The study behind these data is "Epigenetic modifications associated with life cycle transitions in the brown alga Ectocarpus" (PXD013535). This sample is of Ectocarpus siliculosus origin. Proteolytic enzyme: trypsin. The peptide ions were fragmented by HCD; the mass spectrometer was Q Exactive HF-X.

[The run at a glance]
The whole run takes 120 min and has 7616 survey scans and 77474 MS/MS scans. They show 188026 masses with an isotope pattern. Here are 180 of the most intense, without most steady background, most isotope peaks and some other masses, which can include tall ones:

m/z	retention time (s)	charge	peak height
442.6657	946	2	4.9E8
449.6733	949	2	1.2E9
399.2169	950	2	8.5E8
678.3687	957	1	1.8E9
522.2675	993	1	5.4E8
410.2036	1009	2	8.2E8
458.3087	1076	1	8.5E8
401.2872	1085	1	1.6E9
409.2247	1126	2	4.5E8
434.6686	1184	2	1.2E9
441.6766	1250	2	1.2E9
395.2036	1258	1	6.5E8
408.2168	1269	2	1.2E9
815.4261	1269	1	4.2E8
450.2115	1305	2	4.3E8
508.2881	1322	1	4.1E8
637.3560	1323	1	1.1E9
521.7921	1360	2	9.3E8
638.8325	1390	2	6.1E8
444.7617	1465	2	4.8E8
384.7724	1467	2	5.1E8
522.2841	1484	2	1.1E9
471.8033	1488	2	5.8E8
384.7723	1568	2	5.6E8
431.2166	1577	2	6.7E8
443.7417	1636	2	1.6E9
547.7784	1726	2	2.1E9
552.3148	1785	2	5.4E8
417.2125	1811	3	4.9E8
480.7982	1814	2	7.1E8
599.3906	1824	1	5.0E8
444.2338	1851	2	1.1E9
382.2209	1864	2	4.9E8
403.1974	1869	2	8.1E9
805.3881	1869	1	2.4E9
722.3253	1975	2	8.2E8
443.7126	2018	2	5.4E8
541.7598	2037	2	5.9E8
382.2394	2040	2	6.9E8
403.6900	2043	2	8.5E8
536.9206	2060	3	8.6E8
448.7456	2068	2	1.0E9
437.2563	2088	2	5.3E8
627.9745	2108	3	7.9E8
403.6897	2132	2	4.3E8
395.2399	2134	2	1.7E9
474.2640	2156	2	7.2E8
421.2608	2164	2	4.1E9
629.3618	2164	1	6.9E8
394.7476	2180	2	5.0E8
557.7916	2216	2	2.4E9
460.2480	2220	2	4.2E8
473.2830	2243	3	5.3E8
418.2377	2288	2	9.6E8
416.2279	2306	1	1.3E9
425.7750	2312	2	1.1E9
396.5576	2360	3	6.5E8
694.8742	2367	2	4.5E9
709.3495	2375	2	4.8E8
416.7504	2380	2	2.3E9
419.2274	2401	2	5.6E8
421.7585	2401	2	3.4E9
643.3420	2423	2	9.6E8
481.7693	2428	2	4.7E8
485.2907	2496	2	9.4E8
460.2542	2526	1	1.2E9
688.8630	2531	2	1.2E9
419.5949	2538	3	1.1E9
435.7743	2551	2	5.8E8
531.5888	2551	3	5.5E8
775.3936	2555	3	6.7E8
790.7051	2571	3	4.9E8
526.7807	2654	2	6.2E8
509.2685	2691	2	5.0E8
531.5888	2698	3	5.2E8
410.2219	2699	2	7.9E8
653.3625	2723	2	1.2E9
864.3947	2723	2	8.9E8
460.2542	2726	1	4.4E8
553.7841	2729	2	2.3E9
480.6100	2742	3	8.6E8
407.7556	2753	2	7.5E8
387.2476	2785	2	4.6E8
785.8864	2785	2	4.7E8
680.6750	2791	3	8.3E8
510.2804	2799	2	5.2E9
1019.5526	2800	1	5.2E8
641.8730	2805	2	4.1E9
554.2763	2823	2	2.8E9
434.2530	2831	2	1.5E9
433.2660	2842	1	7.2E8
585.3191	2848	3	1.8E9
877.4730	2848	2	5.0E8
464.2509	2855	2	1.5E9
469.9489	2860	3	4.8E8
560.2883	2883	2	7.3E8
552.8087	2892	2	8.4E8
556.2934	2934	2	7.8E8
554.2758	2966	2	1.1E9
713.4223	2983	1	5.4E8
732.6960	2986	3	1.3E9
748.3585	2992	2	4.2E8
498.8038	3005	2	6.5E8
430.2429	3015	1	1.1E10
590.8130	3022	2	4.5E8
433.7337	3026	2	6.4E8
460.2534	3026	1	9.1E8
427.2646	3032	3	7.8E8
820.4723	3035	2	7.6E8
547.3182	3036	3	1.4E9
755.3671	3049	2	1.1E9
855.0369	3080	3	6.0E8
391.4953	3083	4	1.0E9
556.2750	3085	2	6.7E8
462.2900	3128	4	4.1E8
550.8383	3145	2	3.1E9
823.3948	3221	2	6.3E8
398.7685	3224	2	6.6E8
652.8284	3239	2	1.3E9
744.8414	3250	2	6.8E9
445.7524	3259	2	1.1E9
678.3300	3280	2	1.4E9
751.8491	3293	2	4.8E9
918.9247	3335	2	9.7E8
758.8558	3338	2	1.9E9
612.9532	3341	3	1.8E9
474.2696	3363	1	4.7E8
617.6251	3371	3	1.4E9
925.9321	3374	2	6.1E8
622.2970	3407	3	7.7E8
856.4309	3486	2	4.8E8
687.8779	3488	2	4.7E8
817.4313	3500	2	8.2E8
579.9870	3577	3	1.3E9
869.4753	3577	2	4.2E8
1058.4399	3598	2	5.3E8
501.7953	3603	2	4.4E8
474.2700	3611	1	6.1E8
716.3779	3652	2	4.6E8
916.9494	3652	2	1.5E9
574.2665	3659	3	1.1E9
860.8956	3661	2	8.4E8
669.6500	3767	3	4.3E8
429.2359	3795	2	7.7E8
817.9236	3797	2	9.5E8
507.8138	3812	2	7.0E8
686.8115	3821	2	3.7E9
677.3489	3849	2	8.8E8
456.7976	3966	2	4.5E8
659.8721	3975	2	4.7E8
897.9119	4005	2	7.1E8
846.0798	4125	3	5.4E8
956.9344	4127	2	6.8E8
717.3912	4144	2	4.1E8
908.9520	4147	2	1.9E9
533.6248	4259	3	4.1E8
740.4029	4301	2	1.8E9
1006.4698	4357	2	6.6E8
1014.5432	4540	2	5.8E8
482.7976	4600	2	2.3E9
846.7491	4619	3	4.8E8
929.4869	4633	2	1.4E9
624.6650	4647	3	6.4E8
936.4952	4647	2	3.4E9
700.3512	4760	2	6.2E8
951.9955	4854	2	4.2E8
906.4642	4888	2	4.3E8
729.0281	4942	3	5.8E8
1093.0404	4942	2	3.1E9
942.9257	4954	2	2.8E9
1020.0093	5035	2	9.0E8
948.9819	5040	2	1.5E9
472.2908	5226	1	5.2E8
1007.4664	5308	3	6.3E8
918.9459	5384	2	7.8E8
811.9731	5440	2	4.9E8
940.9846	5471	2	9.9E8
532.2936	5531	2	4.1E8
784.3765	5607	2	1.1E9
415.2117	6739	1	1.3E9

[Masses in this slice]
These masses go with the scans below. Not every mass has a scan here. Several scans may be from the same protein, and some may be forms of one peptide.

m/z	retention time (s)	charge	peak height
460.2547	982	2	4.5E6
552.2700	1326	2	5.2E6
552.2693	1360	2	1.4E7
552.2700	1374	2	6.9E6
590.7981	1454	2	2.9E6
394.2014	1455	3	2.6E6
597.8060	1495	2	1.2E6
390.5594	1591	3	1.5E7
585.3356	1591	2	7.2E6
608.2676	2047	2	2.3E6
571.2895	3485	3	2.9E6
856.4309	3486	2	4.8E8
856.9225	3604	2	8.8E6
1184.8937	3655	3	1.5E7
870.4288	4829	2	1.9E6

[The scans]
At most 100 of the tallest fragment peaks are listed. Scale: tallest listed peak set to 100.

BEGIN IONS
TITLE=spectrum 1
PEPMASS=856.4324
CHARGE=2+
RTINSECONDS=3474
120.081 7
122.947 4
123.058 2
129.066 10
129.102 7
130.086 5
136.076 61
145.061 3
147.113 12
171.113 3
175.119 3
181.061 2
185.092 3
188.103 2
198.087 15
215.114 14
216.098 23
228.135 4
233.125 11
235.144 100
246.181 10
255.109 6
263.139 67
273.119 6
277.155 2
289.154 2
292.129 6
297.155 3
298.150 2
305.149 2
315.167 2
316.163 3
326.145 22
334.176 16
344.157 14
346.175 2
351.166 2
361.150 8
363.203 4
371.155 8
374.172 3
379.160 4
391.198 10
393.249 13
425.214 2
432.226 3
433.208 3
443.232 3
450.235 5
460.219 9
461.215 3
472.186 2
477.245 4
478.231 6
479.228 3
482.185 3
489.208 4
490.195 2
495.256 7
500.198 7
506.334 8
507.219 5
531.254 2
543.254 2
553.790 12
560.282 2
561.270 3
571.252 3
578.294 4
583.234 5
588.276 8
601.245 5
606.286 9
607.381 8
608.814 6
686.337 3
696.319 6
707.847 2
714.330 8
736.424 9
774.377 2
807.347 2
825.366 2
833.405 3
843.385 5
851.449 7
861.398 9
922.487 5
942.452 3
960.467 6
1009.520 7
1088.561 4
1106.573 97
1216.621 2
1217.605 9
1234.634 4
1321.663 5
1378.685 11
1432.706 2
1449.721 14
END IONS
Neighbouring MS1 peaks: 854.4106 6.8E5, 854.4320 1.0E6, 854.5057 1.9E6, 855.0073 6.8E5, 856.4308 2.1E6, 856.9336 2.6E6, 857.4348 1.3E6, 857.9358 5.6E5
Peak identities: {"y1": 147.113, "y2": 246.181, "y3": 393.249, "y4": 506.334, "y5": 607.381, "y6": 736.424, "y7": 851.449, "y8": 922.487, "y9": 1009.520, "y10": 1106.573, "y10++": 553.790, "y11": 1234.634, "y12": 1321.663, "y13": 1378.685, "y14": 1449.721, "b2": 263.139, "b3": 334.176, "b4": 391.198, "b5": 478.231, "b6": 606.286, "y1-H2O": 129.102, "y1-NH3": 130.086, "y10-H2O": 1088.561, "y11-H2O": 1216.621, "y11-NH3": 1217.605, "y11-H2O++": 608.814, "y14-NH3": 1432.706, "b3-H2O": 316.163, "b5-H2O": 460.219, "b6-H2O": 588.276, "a2": 235.144, "a4": 363.203, "a5": 450.235, "a6": 578.294, "AG internal": 129.066, "GS internal": 145.061, "VA internal": 171.113, "PS internal": 185.092, "SQ-CO internal": 188.103, "SQ-H2O internal": 198.087, "SQ internal": 216.098, "VAG internal": 228.135, "GSQ-H2O internal": 255.109, "GSQ internal": 273.119, "VAGS internal": 315.167, "AGSQ internal": 344.157, "PSAD internal": 371.155, "PSADE internal": 500.198, "PSADET internal": 601.245, "immonium F": 120.081, "immonium Y": 136.076}
Potential peptides:
1) YVAGSQPSADETLFVK	confident
From: Fructose-bisphosphate aldolase (FBA1, D7FNZ9)

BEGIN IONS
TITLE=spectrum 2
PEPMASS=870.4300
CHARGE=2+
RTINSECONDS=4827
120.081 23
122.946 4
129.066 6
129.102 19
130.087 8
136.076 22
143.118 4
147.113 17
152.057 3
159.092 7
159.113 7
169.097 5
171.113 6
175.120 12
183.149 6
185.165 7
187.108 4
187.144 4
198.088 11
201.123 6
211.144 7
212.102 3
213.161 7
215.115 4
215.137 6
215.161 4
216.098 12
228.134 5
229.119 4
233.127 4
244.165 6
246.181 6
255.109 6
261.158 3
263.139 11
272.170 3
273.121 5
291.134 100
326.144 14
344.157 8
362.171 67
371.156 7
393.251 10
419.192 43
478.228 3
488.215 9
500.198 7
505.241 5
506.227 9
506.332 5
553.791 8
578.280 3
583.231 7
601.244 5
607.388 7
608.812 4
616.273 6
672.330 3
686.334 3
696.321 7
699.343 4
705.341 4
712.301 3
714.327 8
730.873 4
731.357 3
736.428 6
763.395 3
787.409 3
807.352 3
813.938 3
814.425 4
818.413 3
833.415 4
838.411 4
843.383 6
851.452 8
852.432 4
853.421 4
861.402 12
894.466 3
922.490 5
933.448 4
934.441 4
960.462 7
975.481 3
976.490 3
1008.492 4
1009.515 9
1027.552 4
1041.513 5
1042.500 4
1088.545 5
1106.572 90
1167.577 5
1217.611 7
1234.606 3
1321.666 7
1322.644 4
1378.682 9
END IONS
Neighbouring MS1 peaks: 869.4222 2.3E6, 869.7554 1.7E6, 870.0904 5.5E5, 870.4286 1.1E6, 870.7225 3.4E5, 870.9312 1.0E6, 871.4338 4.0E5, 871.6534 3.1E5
Compared with scan 1, this peptide measures about 28.00 Da heavier. Shared peaks include that scan's y6, y7, y8, y9, y10, y10++, y12 and y13. Shifted by that mass: scan 1's b2 to 291.134, b3 to 362.171, b4 to 419.192, b5 to 506.227.
Peak identities: {"y1": 147.113, "y2": 246.181, "y3": 393.251, "y4": 506.332, "y5": 607.388, "y6": 736.428, "y7": 851.452, "y8": 922.490, "y9": 1009.515, "y10": 1106.572, "y10++": 553.791, "y12": 1321.666, "y13": 1378.682, "b2": 291.134, "b3": 362.171, "b4": 419.192, "b5": 506.227, "y1-H2O": 129.102, "y1-NH3": 130.087, "y11-NH3": 1217.611, "y11-H2O++": 608.812, "b2-H2O": 273.121, "b3-H2O": 344.157, "b5-H2O": 488.215, "b6-H2O": 616.273, "a2": 263.139, "a5": 478.228, "AG internal": 129.066, "VA-CO internal": 143.118, "VA internal": 171.113, "TL-CO internal": 187.144, "SQ-H2O internal": 198.088, "TL internal": 215.137, "SQ internal": 216.098, "VAG internal": 228.134, "LF internal": 261.158, "PSAD internal": 371.156, "PSADE internal": 500.198, "PSADET internal": 601.244, "immonium F": 120.081, "immonium Y": 136.076}
Potential peptides:
1) (fo)-YVAGSQPSADETLFVK	probable
From: Fructose-bisphosphate aldolase (FBA1, D7FNZ9)

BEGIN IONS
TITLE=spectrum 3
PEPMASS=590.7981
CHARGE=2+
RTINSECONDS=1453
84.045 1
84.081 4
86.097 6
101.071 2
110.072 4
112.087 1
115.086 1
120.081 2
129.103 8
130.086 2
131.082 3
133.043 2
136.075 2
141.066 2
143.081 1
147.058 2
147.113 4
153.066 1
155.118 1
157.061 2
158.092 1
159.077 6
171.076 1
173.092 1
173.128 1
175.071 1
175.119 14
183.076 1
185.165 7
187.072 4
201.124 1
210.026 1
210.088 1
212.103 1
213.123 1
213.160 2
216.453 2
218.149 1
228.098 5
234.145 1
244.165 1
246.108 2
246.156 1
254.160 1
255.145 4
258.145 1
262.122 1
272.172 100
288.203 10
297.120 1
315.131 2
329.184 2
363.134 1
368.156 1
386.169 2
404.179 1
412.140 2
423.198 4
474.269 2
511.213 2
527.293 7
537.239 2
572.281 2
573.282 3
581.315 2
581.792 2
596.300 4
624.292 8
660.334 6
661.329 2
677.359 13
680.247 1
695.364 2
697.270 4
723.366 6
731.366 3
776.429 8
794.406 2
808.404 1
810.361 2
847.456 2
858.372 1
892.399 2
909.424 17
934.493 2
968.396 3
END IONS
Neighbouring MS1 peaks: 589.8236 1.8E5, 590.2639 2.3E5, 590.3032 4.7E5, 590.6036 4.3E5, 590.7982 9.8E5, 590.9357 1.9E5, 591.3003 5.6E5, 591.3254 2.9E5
Peak identities: {"y1": 175.119, "y2": 272.172, "y7": 808.404, "b2": 213.160, "b5": 624.292, "b6": 723.366, "b7": 794.406, "b8": 909.424, "y1-NH3": 158.092, "y2-H2O": 254.160, "y2-NH3": 255.145, "b8-NH3": 892.399, "a2": 185.165, "a5": 596.300, "a6": 695.364, "precursor-H2O++": 581.792, "AD-CO internal": 159.077, "AD internal": 187.072, "C(cam)NH internal": 412.140, "HVAD internal": 423.198, "immonium L/I": 86.097, "immonium H": 110.072, "immonium R-NH3": 112.087, "immonium C(cam)": 133.043}
Potential peptides:
1) VIC(cam)NHVADPR	confident
From: RanBD1 domain-containing protein (Esi_0044_0106, D8LNF2)

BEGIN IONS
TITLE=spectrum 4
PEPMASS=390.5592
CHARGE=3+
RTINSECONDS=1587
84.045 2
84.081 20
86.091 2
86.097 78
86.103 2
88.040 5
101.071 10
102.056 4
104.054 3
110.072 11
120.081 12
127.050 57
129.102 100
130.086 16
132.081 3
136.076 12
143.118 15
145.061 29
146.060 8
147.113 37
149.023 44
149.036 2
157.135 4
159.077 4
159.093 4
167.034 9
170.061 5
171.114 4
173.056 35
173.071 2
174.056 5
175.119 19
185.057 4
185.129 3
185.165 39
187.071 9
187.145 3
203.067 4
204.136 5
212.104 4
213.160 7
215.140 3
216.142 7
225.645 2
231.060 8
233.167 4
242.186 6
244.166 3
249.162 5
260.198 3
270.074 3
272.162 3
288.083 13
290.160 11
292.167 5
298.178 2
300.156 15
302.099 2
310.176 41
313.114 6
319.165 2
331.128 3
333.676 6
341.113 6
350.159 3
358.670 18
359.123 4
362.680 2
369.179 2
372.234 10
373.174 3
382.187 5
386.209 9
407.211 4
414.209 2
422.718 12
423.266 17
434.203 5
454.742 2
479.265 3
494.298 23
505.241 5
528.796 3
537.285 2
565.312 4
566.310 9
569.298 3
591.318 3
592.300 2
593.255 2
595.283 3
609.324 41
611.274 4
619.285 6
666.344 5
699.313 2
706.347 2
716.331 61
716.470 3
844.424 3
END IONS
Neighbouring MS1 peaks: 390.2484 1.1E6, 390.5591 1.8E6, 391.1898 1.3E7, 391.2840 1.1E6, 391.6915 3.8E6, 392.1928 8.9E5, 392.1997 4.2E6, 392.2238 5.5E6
Peak identities: {"y1": 175.119, "y4": 434.203, "y5": 505.241, "y6": 619.285, "y7": 716.331, "y7++": 358.670, "y8": 844.424, "y8++": 422.718, "y9++": 479.265, "y10++": 528.796, "b2": 213.160, "y7-NH3": 699.313, "y7-NH3++": 350.159, "y8-NH3++": 414.209, "a2": 185.165, "AGSD internal": 331.128, "immonium K-NH3": 84.081, "immonium L/I": 86.097, "immonium D": 88.040}
Potential peptides:
1) IVLKPNAGSDR	confident
From: RanBD1 domain-containing protein (Esi_0044_0106, D8LNF2)
Probably mixed in: GDDALYK (2+, m/z 391.19): y1 147.113, b2 173.056, b3 288.083, y2 310.176, b4 359.123, y4 494.298, y5 609.324

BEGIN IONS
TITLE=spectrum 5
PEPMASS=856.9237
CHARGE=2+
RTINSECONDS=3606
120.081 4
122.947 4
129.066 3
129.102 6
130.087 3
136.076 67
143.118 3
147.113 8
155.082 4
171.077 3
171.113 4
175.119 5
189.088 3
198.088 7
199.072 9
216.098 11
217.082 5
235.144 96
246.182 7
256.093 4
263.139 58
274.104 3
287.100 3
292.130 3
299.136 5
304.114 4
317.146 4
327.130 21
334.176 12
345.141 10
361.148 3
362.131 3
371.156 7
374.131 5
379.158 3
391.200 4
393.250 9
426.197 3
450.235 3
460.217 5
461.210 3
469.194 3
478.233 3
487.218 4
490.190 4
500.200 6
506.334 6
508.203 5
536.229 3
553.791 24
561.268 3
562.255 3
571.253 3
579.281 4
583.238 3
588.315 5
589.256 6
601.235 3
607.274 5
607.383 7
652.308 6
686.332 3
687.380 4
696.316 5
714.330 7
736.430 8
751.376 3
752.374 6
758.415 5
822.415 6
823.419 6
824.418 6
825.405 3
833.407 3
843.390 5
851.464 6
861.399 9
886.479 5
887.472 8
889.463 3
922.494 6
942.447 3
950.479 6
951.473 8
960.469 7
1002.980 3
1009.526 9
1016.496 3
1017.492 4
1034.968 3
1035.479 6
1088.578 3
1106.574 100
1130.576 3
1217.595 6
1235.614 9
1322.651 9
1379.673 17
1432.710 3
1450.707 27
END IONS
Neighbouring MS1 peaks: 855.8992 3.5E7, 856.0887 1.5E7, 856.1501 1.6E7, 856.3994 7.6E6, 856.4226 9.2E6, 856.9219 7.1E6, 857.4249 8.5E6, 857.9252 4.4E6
Compared with scan 1, the neutral mass is about 0.98 Da heavier. Recurring here: scan 1's y3, y4, y5, y6, y8, y9, y10 and y10++. Moved by the same mass: scan 1's b6 to 607.274, y11 to 1235.614, y12 to 1322.651, y13 to 1379.673, y14 to 1450.707.
Peak identities: {"y1": 147.113, "y2": 246.182, "y3": 393.250, "y4": 506.334, "y5": 607.383, "y6": 736.430, "y8": 922.494, "y9": 1009.526, "y10": 1106.574, "y10++": 553.791, "y11": 1235.614, "y12": 1322.651, "y13": 1379.673, "y14": 1450.707, "b2": 263.139, "b3": 334.176, "b4": 391.200, "b5": 478.233, "b6": 607.274, "y1-H2O": 129.102, "y1-NH3": 130.087, "y10-H2O": 1088.578, "y11-H2O": 1217.595, "y14-H2O": 1432.710, "b5-H2O": 460.217, "b6-H2O": 589.256, "a2": 235.144, "a5": 450.235, "a6": 579.281, "AG internal": 129.066, "VA-CO internal": 143.118, "VA internal": 171.113, "SQ(deam)-CO internal": 189.088, "AGS-H2O internal": 198.088, "SQ(deam)-H2O internal": 199.072, "AGS internal": 216.098, "SQ(deam) internal": 217.082, "GSQ(deam)-H2O internal": 256.093, "GSQ(deam) internal": 274.104, "AGSQ(deam) internal": 345.141, "GSQ(deam)P internal": 371.156, "PSADE internal": 500.200, "immonium F": 120.081, "immonium Y": 136.076}
Potential peptides:
1) YVAGSQ(deam)PSADETLFVK	confident
From: Fructose-bisphosphate aldolase (FBA1, D7FNZ9)

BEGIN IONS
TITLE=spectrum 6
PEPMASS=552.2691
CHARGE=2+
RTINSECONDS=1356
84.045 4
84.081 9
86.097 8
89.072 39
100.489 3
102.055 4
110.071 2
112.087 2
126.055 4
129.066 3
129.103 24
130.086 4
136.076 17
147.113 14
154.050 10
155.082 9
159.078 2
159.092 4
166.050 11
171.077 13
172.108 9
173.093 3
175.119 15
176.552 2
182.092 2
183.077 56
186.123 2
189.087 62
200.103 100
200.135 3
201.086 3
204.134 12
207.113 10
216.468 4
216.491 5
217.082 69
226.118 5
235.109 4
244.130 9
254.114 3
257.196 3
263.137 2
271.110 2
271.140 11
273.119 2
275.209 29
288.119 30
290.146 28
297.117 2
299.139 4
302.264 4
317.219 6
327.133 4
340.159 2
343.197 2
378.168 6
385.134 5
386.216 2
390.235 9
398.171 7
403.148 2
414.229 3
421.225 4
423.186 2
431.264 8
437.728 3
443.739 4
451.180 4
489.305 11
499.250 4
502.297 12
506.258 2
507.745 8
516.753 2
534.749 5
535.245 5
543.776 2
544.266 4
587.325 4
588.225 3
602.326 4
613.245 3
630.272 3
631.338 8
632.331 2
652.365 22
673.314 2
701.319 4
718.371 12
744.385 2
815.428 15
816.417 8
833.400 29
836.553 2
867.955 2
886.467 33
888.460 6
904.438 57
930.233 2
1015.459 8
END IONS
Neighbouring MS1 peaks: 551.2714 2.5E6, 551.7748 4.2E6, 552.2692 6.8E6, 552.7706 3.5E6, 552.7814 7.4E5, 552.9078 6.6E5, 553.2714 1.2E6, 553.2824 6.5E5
Peak identities: {"y1": 147.113, "y2": 204.134, "y3": 317.219, "y4": 431.264, "y5": 502.297, "y6": 631.338, "y7": 718.371, "y8": 833.400, "y9": 904.438, "y10++": 516.753, "b2": 200.103, "b3": 271.140, "y1-H2O": 129.103, "y1-NH3": 130.086, "y2-H2O": 186.123, "y10-H2O++": 507.745, "b2-H2O": 182.092, "b2-NH3": 183.077, "b3-NH3": 254.114, "a2": 172.108, "SEA internal": 288.119, "AN(deam)SE internal": 403.148, "immonium E-H2O": 84.045, "immonium K-NH3": 84.081, "immonium L/I": 86.097, "immonium E": 102.055}
Potential peptides:
1) AQAN(deam)SEANLGK	confident
From: Fructose-bisphosphate aldolase (FBA1, D7FNZ9)

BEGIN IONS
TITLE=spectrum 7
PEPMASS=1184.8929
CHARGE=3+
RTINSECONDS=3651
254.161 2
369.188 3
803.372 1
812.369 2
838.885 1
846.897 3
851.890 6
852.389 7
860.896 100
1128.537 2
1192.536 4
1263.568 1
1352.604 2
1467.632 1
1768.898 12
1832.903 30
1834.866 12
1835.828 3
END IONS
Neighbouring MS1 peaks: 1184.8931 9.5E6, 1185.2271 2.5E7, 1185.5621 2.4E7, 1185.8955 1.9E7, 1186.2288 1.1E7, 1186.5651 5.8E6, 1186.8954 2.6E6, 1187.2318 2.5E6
Peak identities: no ion series assigned
Potential peptides: unassigned

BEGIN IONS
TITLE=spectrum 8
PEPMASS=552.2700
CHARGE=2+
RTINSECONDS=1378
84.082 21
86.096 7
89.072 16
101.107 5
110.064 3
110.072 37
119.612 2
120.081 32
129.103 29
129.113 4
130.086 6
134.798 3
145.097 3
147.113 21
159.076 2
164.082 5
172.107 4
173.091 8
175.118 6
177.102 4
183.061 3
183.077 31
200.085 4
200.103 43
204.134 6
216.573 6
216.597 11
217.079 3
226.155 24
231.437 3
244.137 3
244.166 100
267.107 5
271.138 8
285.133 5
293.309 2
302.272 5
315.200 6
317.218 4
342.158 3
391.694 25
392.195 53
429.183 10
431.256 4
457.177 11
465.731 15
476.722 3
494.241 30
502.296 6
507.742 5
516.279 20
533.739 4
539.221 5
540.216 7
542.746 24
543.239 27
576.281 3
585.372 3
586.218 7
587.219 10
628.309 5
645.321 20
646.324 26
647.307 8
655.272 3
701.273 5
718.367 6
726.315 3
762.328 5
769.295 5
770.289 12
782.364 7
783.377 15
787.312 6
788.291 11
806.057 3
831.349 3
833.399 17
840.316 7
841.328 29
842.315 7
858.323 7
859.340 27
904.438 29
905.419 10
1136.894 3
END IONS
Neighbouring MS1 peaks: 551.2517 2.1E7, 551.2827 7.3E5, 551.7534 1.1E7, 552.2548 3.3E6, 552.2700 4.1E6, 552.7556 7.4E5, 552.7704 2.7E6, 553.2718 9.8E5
The same precursor as scan 6 and at about the same time. The peaks in common include scan 6's y1, y2, y3, y4, y5, y7, y8 and y9.
Peak identities: {"y1": 147.113, "y2": 204.134, "y3": 317.218, "y4": 431.256, "y5": 502.296, "y7": 718.367, "y8": 833.399, "y9": 904.438, "b2": 200.103, "b3": 271.138, "b8": 787.312, "y1-H2O": 129.103, "y1-NH3": 130.086, "y10-H2O++": 507.742, "b2-NH3": 183.077, "b7-H2O": 655.272, "b8-NH3": 770.289, "a2": 172.107, "immonium K-NH3": 84.082, "immonium L/I": 86.096, "immonium K": 101.107}
Potential peptides:
1) AQAN(deam)SEANLGK	confident
From: Fructose-bisphosphate aldolase (FBA1, D7FNZ9)

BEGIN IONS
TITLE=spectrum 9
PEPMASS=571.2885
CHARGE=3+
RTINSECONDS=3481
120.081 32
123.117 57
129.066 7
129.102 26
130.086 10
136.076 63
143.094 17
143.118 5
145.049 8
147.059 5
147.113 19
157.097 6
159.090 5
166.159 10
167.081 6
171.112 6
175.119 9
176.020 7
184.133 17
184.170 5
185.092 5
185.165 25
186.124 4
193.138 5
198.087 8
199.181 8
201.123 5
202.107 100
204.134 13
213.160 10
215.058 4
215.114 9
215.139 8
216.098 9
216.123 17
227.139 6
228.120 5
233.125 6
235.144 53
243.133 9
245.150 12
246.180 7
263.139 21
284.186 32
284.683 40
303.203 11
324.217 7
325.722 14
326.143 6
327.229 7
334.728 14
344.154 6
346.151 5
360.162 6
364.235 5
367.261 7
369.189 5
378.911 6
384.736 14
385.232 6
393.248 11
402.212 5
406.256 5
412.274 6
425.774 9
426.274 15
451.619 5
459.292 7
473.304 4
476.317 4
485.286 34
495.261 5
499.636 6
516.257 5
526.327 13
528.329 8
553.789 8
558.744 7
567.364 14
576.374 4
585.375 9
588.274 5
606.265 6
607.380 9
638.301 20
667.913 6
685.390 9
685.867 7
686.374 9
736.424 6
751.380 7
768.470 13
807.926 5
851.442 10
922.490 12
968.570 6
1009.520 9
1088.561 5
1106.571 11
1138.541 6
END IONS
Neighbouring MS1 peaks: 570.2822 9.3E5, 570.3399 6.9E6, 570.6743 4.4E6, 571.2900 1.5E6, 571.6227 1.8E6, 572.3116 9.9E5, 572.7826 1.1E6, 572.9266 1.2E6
The same neutral mass as scan 1, at another charge and at about the same time. Shared peaks include scan 1's y3, y5, y6, y7, y8, y9, y10 and y10++.
Peak identities: {"y1": 147.113, "y2": 246.180, "y3": 393.248, "y5": 607.380, "y6": 736.424, "y7": 851.442, "y8": 922.490, "y9": 1009.520, "y10": 1106.571, "y10++": 553.789, "b2": 263.139, "y1-H2O": 129.102, "y1-NH3": 130.086, "y10-H2O": 1088.561, "b6-H2O": 588.274, "a2": 235.144, "AGS-H2O internal": 198.087, "AGS internal": 216.098, "AGSQ internal": 344.154, "immonium F": 120.081, "immonium Y": 136.076}
Potential peptides:
1) YVAGSQPSADETLFVK	confident
From: Fructose-bisphosphate aldolase (FBA1, D7FNZ9)

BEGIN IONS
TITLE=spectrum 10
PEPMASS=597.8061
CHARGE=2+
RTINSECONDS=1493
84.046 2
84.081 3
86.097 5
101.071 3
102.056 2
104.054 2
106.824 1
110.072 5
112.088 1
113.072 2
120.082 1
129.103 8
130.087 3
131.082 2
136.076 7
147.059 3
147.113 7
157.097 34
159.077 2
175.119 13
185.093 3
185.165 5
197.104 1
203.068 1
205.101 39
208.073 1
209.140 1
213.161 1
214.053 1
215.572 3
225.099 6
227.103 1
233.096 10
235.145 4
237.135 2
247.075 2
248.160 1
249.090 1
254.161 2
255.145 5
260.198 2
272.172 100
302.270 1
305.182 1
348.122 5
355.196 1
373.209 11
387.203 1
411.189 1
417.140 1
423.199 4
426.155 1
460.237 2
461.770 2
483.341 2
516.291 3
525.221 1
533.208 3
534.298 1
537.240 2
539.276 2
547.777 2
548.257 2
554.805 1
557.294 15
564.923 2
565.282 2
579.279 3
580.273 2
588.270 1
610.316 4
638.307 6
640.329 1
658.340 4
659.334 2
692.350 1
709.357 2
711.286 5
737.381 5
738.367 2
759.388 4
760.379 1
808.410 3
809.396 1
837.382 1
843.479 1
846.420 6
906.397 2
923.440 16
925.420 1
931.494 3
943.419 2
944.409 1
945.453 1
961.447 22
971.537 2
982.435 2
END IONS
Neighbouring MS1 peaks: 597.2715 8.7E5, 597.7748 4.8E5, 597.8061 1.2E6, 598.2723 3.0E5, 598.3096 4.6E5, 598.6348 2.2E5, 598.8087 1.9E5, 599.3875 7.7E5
Compared with scan 3, this peptide measures about 14.02 Da heavier. Shared peaks include scan 3's b2, y1 and y2. Moved by the same mass: scan 3's b5 to 638.307, b6 to 737.381, b7 to 808.410, b8 to 923.440.
Peak identities: {"y1": 175.119, "y2": 272.172, "y5": 557.294, "y8": 982.435, "b2": 213.161, "b3": 387.203, "b5": 638.307, "b6": 737.381, "b7": 808.410, "b8": 923.440, "y2-H2O": 254.161, "y2-NH3": 255.145, "y9-H2O++": 539.276, "b8-NH3": 906.397, "a2": 185.165, "a5": 610.316, "HVAD internal": 423.199, "C(pam)NH internal": 426.155, "C(pam)NHV internal": 525.221, "immonium L/I": 86.097, "immonium H": 110.072, "immonium R-NH3": 112.088}
Potential peptides:
1) VIC(pam)NHVADPR	likely
From: RanBD1 domain-containing protein (Esi_0044_0106, D8LNF2), if the peptide is right

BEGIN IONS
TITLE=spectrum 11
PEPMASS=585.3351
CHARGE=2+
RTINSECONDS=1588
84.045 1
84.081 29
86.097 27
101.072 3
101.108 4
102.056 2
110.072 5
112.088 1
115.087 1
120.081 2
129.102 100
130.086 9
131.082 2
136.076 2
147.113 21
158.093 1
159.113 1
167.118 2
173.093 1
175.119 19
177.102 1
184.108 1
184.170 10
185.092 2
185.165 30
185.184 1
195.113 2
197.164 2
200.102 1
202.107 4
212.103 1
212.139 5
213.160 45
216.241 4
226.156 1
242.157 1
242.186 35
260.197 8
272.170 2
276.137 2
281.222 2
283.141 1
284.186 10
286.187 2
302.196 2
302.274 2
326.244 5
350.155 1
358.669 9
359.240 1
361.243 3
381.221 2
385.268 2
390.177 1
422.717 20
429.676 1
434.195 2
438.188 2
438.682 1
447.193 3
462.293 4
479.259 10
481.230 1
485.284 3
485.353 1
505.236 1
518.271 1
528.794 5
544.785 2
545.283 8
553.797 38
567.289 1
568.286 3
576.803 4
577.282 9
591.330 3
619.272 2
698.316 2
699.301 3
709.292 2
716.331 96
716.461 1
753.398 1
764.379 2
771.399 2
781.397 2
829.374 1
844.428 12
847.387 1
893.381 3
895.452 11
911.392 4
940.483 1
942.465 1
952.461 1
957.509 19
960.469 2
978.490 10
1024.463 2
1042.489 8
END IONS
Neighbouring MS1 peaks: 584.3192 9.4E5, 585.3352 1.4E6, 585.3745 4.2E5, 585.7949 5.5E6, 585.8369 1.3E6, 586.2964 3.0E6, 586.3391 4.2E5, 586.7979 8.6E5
Same neutral mass as scan 4, at another charge and at about the same time. The peaks in common include scan 4's y4, y5, y7, y7++, y8, y8++, y9++ and y10++.
Peak identities: {"y1": 175.119, "y4": 434.195, "y5": 505.236, "y7": 716.331, "y7++": 358.669, "y8": 844.428, "y8++": 422.717, "y9": 957.509, "y9++": 479.259, "y10++": 528.794, "b2": 213.160, "b3": 326.244, "y1-NH3": 158.093, "y7-H2O": 698.316, "y7-NH3": 699.301, "y7-NH3++": 350.155, "y9-NH3": 940.483, "a2": 185.165, "PN-CO internal": 184.108, "PN internal": 212.103, "KP internal": 226.156, "LK internal": 242.186, "PNA internal": 283.141, "immonium K-NH3": 84.081, "immonium L/I": 86.097, "immonium K": 101.108, "immonium R-NH3": 112.088}
Potential peptides:
1) IVLKPNAGSDR	confident
From: RanBD1 domain-containing protein (Esi_0044_0106, D8LNF2)

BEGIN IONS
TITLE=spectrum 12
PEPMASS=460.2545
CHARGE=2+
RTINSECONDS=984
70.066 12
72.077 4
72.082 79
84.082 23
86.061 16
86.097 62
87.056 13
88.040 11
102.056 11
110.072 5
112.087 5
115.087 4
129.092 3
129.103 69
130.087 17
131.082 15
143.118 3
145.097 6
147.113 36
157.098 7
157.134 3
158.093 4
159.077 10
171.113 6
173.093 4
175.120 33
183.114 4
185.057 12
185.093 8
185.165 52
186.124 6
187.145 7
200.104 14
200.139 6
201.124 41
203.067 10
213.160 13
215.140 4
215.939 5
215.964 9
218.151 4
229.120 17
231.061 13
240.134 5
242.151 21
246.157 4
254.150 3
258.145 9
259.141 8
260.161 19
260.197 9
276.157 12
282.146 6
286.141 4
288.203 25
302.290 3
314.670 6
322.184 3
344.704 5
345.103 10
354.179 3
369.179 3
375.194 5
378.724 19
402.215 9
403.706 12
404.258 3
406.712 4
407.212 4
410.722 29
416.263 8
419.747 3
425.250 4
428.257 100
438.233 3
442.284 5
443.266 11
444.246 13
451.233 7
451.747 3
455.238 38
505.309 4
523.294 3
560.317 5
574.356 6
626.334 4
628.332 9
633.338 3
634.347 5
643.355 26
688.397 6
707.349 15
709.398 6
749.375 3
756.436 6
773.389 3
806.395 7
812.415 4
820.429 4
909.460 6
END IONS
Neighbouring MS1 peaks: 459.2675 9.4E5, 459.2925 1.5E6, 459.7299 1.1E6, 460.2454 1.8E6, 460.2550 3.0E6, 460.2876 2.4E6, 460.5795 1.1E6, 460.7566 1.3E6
Peak identities: {"y1": 147.113, "y2": 276.157, "y4": 560.317, "y5": 707.349, "y5++": 354.179, "y6": 820.429, "y6++": 410.722, "b2": 213.160, "b6": 773.389, "y1-H2O": 129.103, "y1-NH3": 130.087, "y2-H2O": 258.145, "y5-CH4SO": 643.355, "y6-CH4SO": 756.436, "y6-CH4SO++": 378.724, "y6-NH3++": 402.215, "b6-CH4SO": 709.398, "a2": 185.165, "precursor-CH4SO++": 428.257, "precursor-NH3++": 451.747, "immonium V": 72.082, "immonium K-NH3": 84.082, "immonium L/I": 86.097, "immonium E": 102.056, "immonium R-NH3": 112.087}
Potential peptides:
1) VLM(ox)RQEK	likely
From: RanBD1 domain-containing protein (Esi_0044_0106, D8LNF2), if the peptide is right

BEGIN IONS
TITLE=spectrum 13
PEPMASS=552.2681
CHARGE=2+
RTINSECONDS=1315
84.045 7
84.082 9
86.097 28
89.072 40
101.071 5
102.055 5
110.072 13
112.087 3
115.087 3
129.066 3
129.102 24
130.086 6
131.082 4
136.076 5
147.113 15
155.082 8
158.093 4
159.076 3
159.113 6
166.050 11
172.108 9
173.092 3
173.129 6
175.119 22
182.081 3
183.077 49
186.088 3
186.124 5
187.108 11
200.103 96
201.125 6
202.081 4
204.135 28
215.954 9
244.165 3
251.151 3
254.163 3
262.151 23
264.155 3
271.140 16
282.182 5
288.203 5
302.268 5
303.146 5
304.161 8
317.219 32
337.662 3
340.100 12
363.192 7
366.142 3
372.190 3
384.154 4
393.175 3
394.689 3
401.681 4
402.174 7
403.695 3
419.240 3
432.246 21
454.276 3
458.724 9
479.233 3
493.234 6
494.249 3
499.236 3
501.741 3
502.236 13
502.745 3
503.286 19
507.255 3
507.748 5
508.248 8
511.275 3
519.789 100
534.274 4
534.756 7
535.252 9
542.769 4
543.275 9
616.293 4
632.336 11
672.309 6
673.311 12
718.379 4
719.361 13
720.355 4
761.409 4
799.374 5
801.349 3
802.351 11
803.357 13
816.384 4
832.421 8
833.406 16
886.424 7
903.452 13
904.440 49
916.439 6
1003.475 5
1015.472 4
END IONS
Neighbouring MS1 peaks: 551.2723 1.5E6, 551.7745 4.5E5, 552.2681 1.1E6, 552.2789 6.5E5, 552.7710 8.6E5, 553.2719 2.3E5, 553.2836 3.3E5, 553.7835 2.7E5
The same precursor as scan 6. A modification may sit on another residue here, which would move the fragments between the two sites. Shared peaks include that scan's b2, b3, y1, y2, y3, y8 and y9.
Peak identities: {"y1": 147.113, "y2": 204.135, "y3": 317.219, "y4": 432.246, "y5": 503.286, "y7": 719.361, "y8": 833.406, "y9": 904.440, "b2": 200.103, "b3": 271.140, "y1-H2O": 129.102, "y1-NH3": 130.086, "y2-H2O": 186.124, "y2-NH3": 187.108, "y9-H2O": 886.424, "y10-NH3": 1015.472, "y10-H2O++": 507.748, "b2-NH3": 183.077, "a2": 172.108, "AN-CO internal": 158.093, "AN internal": 186.088, "NS internal": 202.081, "immonium E-H2O": 84.045, "immonium K-NH3": 84.082, "immonium L/I": 86.097, "immonium Q": 101.071, "immonium E": 102.055}
Potential peptides:
1) AQANSEAN(deam)LGK	confident
From: Fructose-bisphosphate aldolase (FBA1, D7FNZ9)

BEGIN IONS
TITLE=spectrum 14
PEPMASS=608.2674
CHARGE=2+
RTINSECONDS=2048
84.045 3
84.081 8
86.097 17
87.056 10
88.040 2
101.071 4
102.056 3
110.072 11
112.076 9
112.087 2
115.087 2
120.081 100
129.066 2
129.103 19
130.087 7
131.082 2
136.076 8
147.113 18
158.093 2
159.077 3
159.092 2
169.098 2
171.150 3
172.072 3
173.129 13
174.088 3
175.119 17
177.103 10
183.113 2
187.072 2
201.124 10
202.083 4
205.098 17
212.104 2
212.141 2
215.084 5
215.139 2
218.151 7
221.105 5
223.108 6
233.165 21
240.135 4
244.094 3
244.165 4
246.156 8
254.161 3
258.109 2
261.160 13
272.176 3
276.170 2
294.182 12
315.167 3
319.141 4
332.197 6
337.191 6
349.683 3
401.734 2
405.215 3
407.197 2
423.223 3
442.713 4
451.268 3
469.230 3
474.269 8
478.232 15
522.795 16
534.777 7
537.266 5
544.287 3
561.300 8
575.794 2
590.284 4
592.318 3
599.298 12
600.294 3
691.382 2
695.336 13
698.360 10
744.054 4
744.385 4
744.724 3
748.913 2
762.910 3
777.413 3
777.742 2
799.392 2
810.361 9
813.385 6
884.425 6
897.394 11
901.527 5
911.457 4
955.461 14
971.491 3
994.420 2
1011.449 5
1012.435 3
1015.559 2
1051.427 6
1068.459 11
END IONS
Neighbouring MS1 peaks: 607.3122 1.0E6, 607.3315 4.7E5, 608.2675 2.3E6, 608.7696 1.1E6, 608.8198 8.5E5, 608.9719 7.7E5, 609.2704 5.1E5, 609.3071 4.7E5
Peak identities: {"y1": 147.113, "y2": 294.182, "y3": 423.223, "y4": 537.266, "y6": 695.336, "y7": 810.361, "y8": 897.394, "y10": 1068.459, "b2": 205.098, "b3": 319.141, "y1-H2O": 129.103, "y1-NH3": 130.087, "y2-H2O": 276.170, "y3-H2O": 405.215, "y9-NH3": 994.420, "a2": 177.103, "immonium E-H2O": 84.045, "immonium K-NH3": 84.081, "immonium N": 87.056, "immonium D": 88.040, "immonium E": 102.056, "immonium F": 120.081}
Potential peptides:
1) FGNSDSANEFK	confident
From: RanBD1 domain-containing protein (Esi_0044_0106, D8LNF2)

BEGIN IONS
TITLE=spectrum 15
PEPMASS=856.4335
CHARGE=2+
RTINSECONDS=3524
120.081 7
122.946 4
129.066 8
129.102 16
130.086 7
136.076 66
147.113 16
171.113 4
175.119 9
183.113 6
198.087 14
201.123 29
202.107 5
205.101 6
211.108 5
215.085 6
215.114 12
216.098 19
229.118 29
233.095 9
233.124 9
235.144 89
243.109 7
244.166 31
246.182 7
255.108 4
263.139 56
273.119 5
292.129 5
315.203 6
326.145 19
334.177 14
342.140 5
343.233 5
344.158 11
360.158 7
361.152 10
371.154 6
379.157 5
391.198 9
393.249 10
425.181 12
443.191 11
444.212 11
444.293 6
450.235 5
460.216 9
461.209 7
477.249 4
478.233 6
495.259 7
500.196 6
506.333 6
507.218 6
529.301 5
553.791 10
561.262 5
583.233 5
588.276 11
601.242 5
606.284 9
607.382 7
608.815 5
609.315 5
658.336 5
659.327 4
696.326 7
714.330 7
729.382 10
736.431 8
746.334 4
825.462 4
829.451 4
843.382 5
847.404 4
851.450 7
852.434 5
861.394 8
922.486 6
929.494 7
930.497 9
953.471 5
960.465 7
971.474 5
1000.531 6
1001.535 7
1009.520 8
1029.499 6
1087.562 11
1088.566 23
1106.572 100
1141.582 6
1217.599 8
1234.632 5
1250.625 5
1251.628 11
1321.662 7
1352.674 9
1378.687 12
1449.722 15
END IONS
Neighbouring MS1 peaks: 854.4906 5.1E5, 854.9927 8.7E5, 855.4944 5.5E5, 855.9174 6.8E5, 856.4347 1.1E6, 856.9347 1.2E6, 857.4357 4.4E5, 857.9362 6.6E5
The same precursor as scan 1. Shared peaks include scan 1's y8, y9, y10, y10++, y11, y12, y13 and y14.
Peak identities: {"y1": 147.113, "y2": 246.182, "y3": 393.249, "y4": 506.333, "y5": 607.382, "y6": 736.431, "y7": 851.450, "y8": 922.486, "y9": 1009.520, "y10": 1106.572, "y10++": 553.791, "y11": 1234.632, "y12": 1321.662, "y13": 1378.687, "y14": 1449.722, "b2": 263.139, "b3": 334.177, "b4": 391.198, "b5": 478.233, "b6": 606.284, "y1-H2O": 129.102, "y1-NH3": 130.086, "y10-H2O": 1088.566, "y11-NH3": 1217.599, "y11-H2O++": 608.815, "b5-H2O": 460.216, "b6-H2O": 588.276, "a2": 235.144, "a5": 450.235, "AG internal": 129.066, "VA internal": 171.113, "SQ-H2O internal": 198.087, "SQ internal": 216.098, "GSQ-H2O internal": 255.108, "GSQ internal": 273.119, "AGSQ internal": 344.158, "PSAD internal": 371.154, "PSADE internal": 500.196, "PSADET internal": 601.242, "immonium F": 120.081, "immonium Y": 136.076, "y11-H2O++ M+1": 609.315}
Potential peptides:
1) YVAGSQPSADETLFVK	confident
From: Fructose-bisphosphate aldolase (FBA1, D7FNZ9)

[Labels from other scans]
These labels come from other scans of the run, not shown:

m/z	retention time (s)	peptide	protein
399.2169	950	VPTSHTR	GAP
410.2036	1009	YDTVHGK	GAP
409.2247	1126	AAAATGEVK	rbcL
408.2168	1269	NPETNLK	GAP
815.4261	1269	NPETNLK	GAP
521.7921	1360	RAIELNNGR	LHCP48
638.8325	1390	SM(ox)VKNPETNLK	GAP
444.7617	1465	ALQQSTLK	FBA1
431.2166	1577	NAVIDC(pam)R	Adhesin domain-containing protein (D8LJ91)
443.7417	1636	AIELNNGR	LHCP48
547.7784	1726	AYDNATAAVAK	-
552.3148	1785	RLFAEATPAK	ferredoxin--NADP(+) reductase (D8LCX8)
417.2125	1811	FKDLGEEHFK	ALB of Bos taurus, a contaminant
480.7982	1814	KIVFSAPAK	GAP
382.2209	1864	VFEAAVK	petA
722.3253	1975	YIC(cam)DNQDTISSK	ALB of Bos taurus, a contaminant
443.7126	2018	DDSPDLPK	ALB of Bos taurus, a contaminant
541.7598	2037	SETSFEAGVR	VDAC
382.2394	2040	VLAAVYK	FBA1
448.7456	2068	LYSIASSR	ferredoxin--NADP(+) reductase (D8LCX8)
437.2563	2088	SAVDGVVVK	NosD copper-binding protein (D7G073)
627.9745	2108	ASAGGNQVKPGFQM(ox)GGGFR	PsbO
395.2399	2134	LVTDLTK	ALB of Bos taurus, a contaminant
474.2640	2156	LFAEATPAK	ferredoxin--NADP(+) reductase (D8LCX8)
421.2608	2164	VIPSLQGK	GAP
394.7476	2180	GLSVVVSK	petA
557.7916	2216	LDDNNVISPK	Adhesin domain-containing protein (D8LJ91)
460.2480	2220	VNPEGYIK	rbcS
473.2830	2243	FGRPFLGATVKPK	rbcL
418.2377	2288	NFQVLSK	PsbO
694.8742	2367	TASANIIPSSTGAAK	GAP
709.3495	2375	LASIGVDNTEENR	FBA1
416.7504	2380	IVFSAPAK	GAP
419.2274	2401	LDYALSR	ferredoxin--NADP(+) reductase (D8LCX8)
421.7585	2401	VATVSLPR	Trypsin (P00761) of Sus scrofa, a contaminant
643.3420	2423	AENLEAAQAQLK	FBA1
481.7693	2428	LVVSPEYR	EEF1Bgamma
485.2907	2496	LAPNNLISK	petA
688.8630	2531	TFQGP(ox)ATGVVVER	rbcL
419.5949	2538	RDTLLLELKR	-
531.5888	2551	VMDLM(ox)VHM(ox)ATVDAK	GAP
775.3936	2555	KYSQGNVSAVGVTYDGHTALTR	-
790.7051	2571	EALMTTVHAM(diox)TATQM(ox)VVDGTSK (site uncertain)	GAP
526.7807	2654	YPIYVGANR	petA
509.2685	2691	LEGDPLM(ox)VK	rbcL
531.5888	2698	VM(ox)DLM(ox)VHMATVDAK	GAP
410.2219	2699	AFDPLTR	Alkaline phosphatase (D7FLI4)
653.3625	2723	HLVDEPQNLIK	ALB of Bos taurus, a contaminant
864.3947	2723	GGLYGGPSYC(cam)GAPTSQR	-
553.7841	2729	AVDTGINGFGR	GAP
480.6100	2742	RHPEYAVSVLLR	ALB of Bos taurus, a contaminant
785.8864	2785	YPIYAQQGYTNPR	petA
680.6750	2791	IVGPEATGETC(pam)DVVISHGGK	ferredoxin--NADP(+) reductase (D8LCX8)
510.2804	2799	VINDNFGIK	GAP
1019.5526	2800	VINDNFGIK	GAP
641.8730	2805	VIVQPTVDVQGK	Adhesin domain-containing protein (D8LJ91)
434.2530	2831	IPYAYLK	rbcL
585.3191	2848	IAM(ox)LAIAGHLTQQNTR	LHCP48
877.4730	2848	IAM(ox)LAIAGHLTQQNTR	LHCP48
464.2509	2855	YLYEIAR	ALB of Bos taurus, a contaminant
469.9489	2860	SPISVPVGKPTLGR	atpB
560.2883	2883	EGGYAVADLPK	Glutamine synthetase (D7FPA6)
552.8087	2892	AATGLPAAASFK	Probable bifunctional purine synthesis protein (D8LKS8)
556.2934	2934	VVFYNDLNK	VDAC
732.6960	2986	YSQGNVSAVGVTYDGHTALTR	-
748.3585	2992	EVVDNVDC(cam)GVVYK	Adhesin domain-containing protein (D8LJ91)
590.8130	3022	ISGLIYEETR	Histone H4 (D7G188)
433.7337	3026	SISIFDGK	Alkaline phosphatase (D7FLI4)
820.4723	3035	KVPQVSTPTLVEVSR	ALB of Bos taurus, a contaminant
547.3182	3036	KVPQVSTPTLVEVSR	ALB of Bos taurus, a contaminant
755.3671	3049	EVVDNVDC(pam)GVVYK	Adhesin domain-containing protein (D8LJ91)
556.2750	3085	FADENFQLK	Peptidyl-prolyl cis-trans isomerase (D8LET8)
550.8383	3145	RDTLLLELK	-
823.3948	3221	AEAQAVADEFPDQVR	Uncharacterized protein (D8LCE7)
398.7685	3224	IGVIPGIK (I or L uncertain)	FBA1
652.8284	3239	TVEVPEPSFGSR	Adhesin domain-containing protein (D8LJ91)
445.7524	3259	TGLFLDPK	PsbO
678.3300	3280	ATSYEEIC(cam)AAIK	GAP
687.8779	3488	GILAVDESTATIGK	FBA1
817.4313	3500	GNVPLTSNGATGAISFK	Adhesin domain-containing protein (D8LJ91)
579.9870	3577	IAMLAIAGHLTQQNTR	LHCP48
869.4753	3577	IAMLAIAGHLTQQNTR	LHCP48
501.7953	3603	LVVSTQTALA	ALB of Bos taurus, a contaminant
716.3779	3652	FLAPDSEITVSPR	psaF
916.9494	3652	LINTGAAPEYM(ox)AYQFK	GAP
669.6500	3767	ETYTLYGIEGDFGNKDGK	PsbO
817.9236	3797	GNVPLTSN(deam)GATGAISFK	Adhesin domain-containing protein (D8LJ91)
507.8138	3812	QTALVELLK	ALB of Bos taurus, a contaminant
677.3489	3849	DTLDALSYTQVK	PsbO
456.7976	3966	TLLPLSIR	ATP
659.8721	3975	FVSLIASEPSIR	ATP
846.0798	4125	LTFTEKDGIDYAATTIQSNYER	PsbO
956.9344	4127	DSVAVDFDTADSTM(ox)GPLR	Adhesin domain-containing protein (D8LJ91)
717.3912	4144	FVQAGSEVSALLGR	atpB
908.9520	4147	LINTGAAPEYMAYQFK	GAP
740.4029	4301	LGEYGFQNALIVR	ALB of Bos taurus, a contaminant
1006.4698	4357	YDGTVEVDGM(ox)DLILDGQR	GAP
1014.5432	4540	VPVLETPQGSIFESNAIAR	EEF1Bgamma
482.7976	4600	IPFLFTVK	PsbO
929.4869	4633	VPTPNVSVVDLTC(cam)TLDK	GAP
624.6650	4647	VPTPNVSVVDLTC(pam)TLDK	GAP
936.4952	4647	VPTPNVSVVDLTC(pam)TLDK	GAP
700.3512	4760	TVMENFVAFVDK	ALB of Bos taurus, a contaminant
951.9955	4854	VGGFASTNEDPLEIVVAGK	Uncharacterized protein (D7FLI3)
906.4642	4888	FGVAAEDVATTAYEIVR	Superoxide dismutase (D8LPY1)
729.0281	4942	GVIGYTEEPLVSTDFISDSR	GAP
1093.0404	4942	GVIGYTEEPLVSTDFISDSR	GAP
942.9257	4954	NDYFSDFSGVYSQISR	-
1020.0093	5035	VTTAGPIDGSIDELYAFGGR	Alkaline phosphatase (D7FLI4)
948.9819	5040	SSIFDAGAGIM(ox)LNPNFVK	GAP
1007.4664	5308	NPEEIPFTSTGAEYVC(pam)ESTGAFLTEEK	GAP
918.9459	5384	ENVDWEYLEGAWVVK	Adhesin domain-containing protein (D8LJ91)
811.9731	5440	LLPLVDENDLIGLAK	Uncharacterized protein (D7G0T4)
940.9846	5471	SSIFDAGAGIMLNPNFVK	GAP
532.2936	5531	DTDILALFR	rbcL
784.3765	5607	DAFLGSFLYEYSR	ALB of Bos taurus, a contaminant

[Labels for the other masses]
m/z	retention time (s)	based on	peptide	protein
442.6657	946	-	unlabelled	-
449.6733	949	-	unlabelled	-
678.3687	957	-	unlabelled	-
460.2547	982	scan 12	VLM(ox)RQEK (uncertain)	RanBD1 domain-containing protein (D8LNF2), if the peptide is right
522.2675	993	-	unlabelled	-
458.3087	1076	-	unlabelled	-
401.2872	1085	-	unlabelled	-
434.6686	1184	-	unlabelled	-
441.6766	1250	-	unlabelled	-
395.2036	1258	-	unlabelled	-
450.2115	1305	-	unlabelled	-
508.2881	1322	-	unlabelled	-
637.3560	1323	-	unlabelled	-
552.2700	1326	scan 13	AQANSEAN(deam)LGK	FBA1
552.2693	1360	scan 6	AQAN(deam)SEANLGK	FBA1
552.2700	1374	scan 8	AQAN(deam)SEANLGK	FBA1
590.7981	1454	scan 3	VIC(cam)NHVADPR	RanBD1 domain-containing protein (D8LNF2)
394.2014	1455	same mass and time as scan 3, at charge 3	VIC(cam)NHVADPR	RanBD1 domain-containing protein (D8LNF2)
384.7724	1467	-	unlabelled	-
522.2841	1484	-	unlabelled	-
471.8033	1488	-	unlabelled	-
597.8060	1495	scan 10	VIC(pam)NHVADPR (uncertain)	RanBD1 domain-containing protein (D8LNF2), if the peptide is right
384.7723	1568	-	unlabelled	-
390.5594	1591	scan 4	IVLKPNAGSDR	RanBD1 domain-containing protein (D8LNF2)
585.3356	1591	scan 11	IVLKPNAGSDR	RanBD1 domain-containing protein (D8LNF2)
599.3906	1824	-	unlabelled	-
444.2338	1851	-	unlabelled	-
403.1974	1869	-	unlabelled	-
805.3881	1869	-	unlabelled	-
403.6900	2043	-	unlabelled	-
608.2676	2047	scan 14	FGNSDSANEFK	RanBD1 domain-containing protein (D8LNF2)
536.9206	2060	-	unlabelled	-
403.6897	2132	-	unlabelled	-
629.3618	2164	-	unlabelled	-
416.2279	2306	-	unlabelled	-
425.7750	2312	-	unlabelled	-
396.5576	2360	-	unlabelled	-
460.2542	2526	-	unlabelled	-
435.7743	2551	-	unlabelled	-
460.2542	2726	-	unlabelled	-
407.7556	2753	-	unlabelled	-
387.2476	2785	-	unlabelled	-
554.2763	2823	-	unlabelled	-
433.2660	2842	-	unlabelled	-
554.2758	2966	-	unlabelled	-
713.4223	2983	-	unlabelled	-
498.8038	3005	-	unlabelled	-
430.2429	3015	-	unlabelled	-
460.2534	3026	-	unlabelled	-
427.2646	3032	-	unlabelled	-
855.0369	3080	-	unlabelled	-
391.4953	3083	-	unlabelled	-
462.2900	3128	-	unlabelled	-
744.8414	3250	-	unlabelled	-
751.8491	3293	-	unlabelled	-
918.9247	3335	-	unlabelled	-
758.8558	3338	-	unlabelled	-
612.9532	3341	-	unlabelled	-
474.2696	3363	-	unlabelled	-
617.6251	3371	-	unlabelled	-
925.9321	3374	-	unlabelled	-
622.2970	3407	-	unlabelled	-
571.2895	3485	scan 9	YVAGSQPSADETLFVK	FBA1
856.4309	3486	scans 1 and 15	YVAGSQPSADETLFVK	FBA1
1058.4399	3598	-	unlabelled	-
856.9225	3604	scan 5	YVAGSQ(deam)PSADETLFVK	FBA1
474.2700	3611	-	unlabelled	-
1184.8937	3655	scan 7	unlabelled	-
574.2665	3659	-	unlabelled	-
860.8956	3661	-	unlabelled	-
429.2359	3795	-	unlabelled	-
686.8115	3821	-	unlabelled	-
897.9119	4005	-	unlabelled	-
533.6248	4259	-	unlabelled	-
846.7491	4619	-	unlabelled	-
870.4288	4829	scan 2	(fo)-YVAGSQPSADETLFVK	FBA1
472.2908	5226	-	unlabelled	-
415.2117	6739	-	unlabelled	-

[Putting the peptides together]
- Scans 1, 2, 5, 6, 8, 9, 13 and 15: 2 peptides of Fructose-bisphosphate aldolase (FBA1, D7FNZ9). These scans cover residues 367-393 of its 397 residues.
- Scans 3, 4, 11 and 14: 3 peptides of RanBD1 domain-containing protein (Esi_0044_0106, D8LNF2). These scans cover residues 306-326 and 349-359 of its 648 residues. Scans 10 and 12 may belong here too.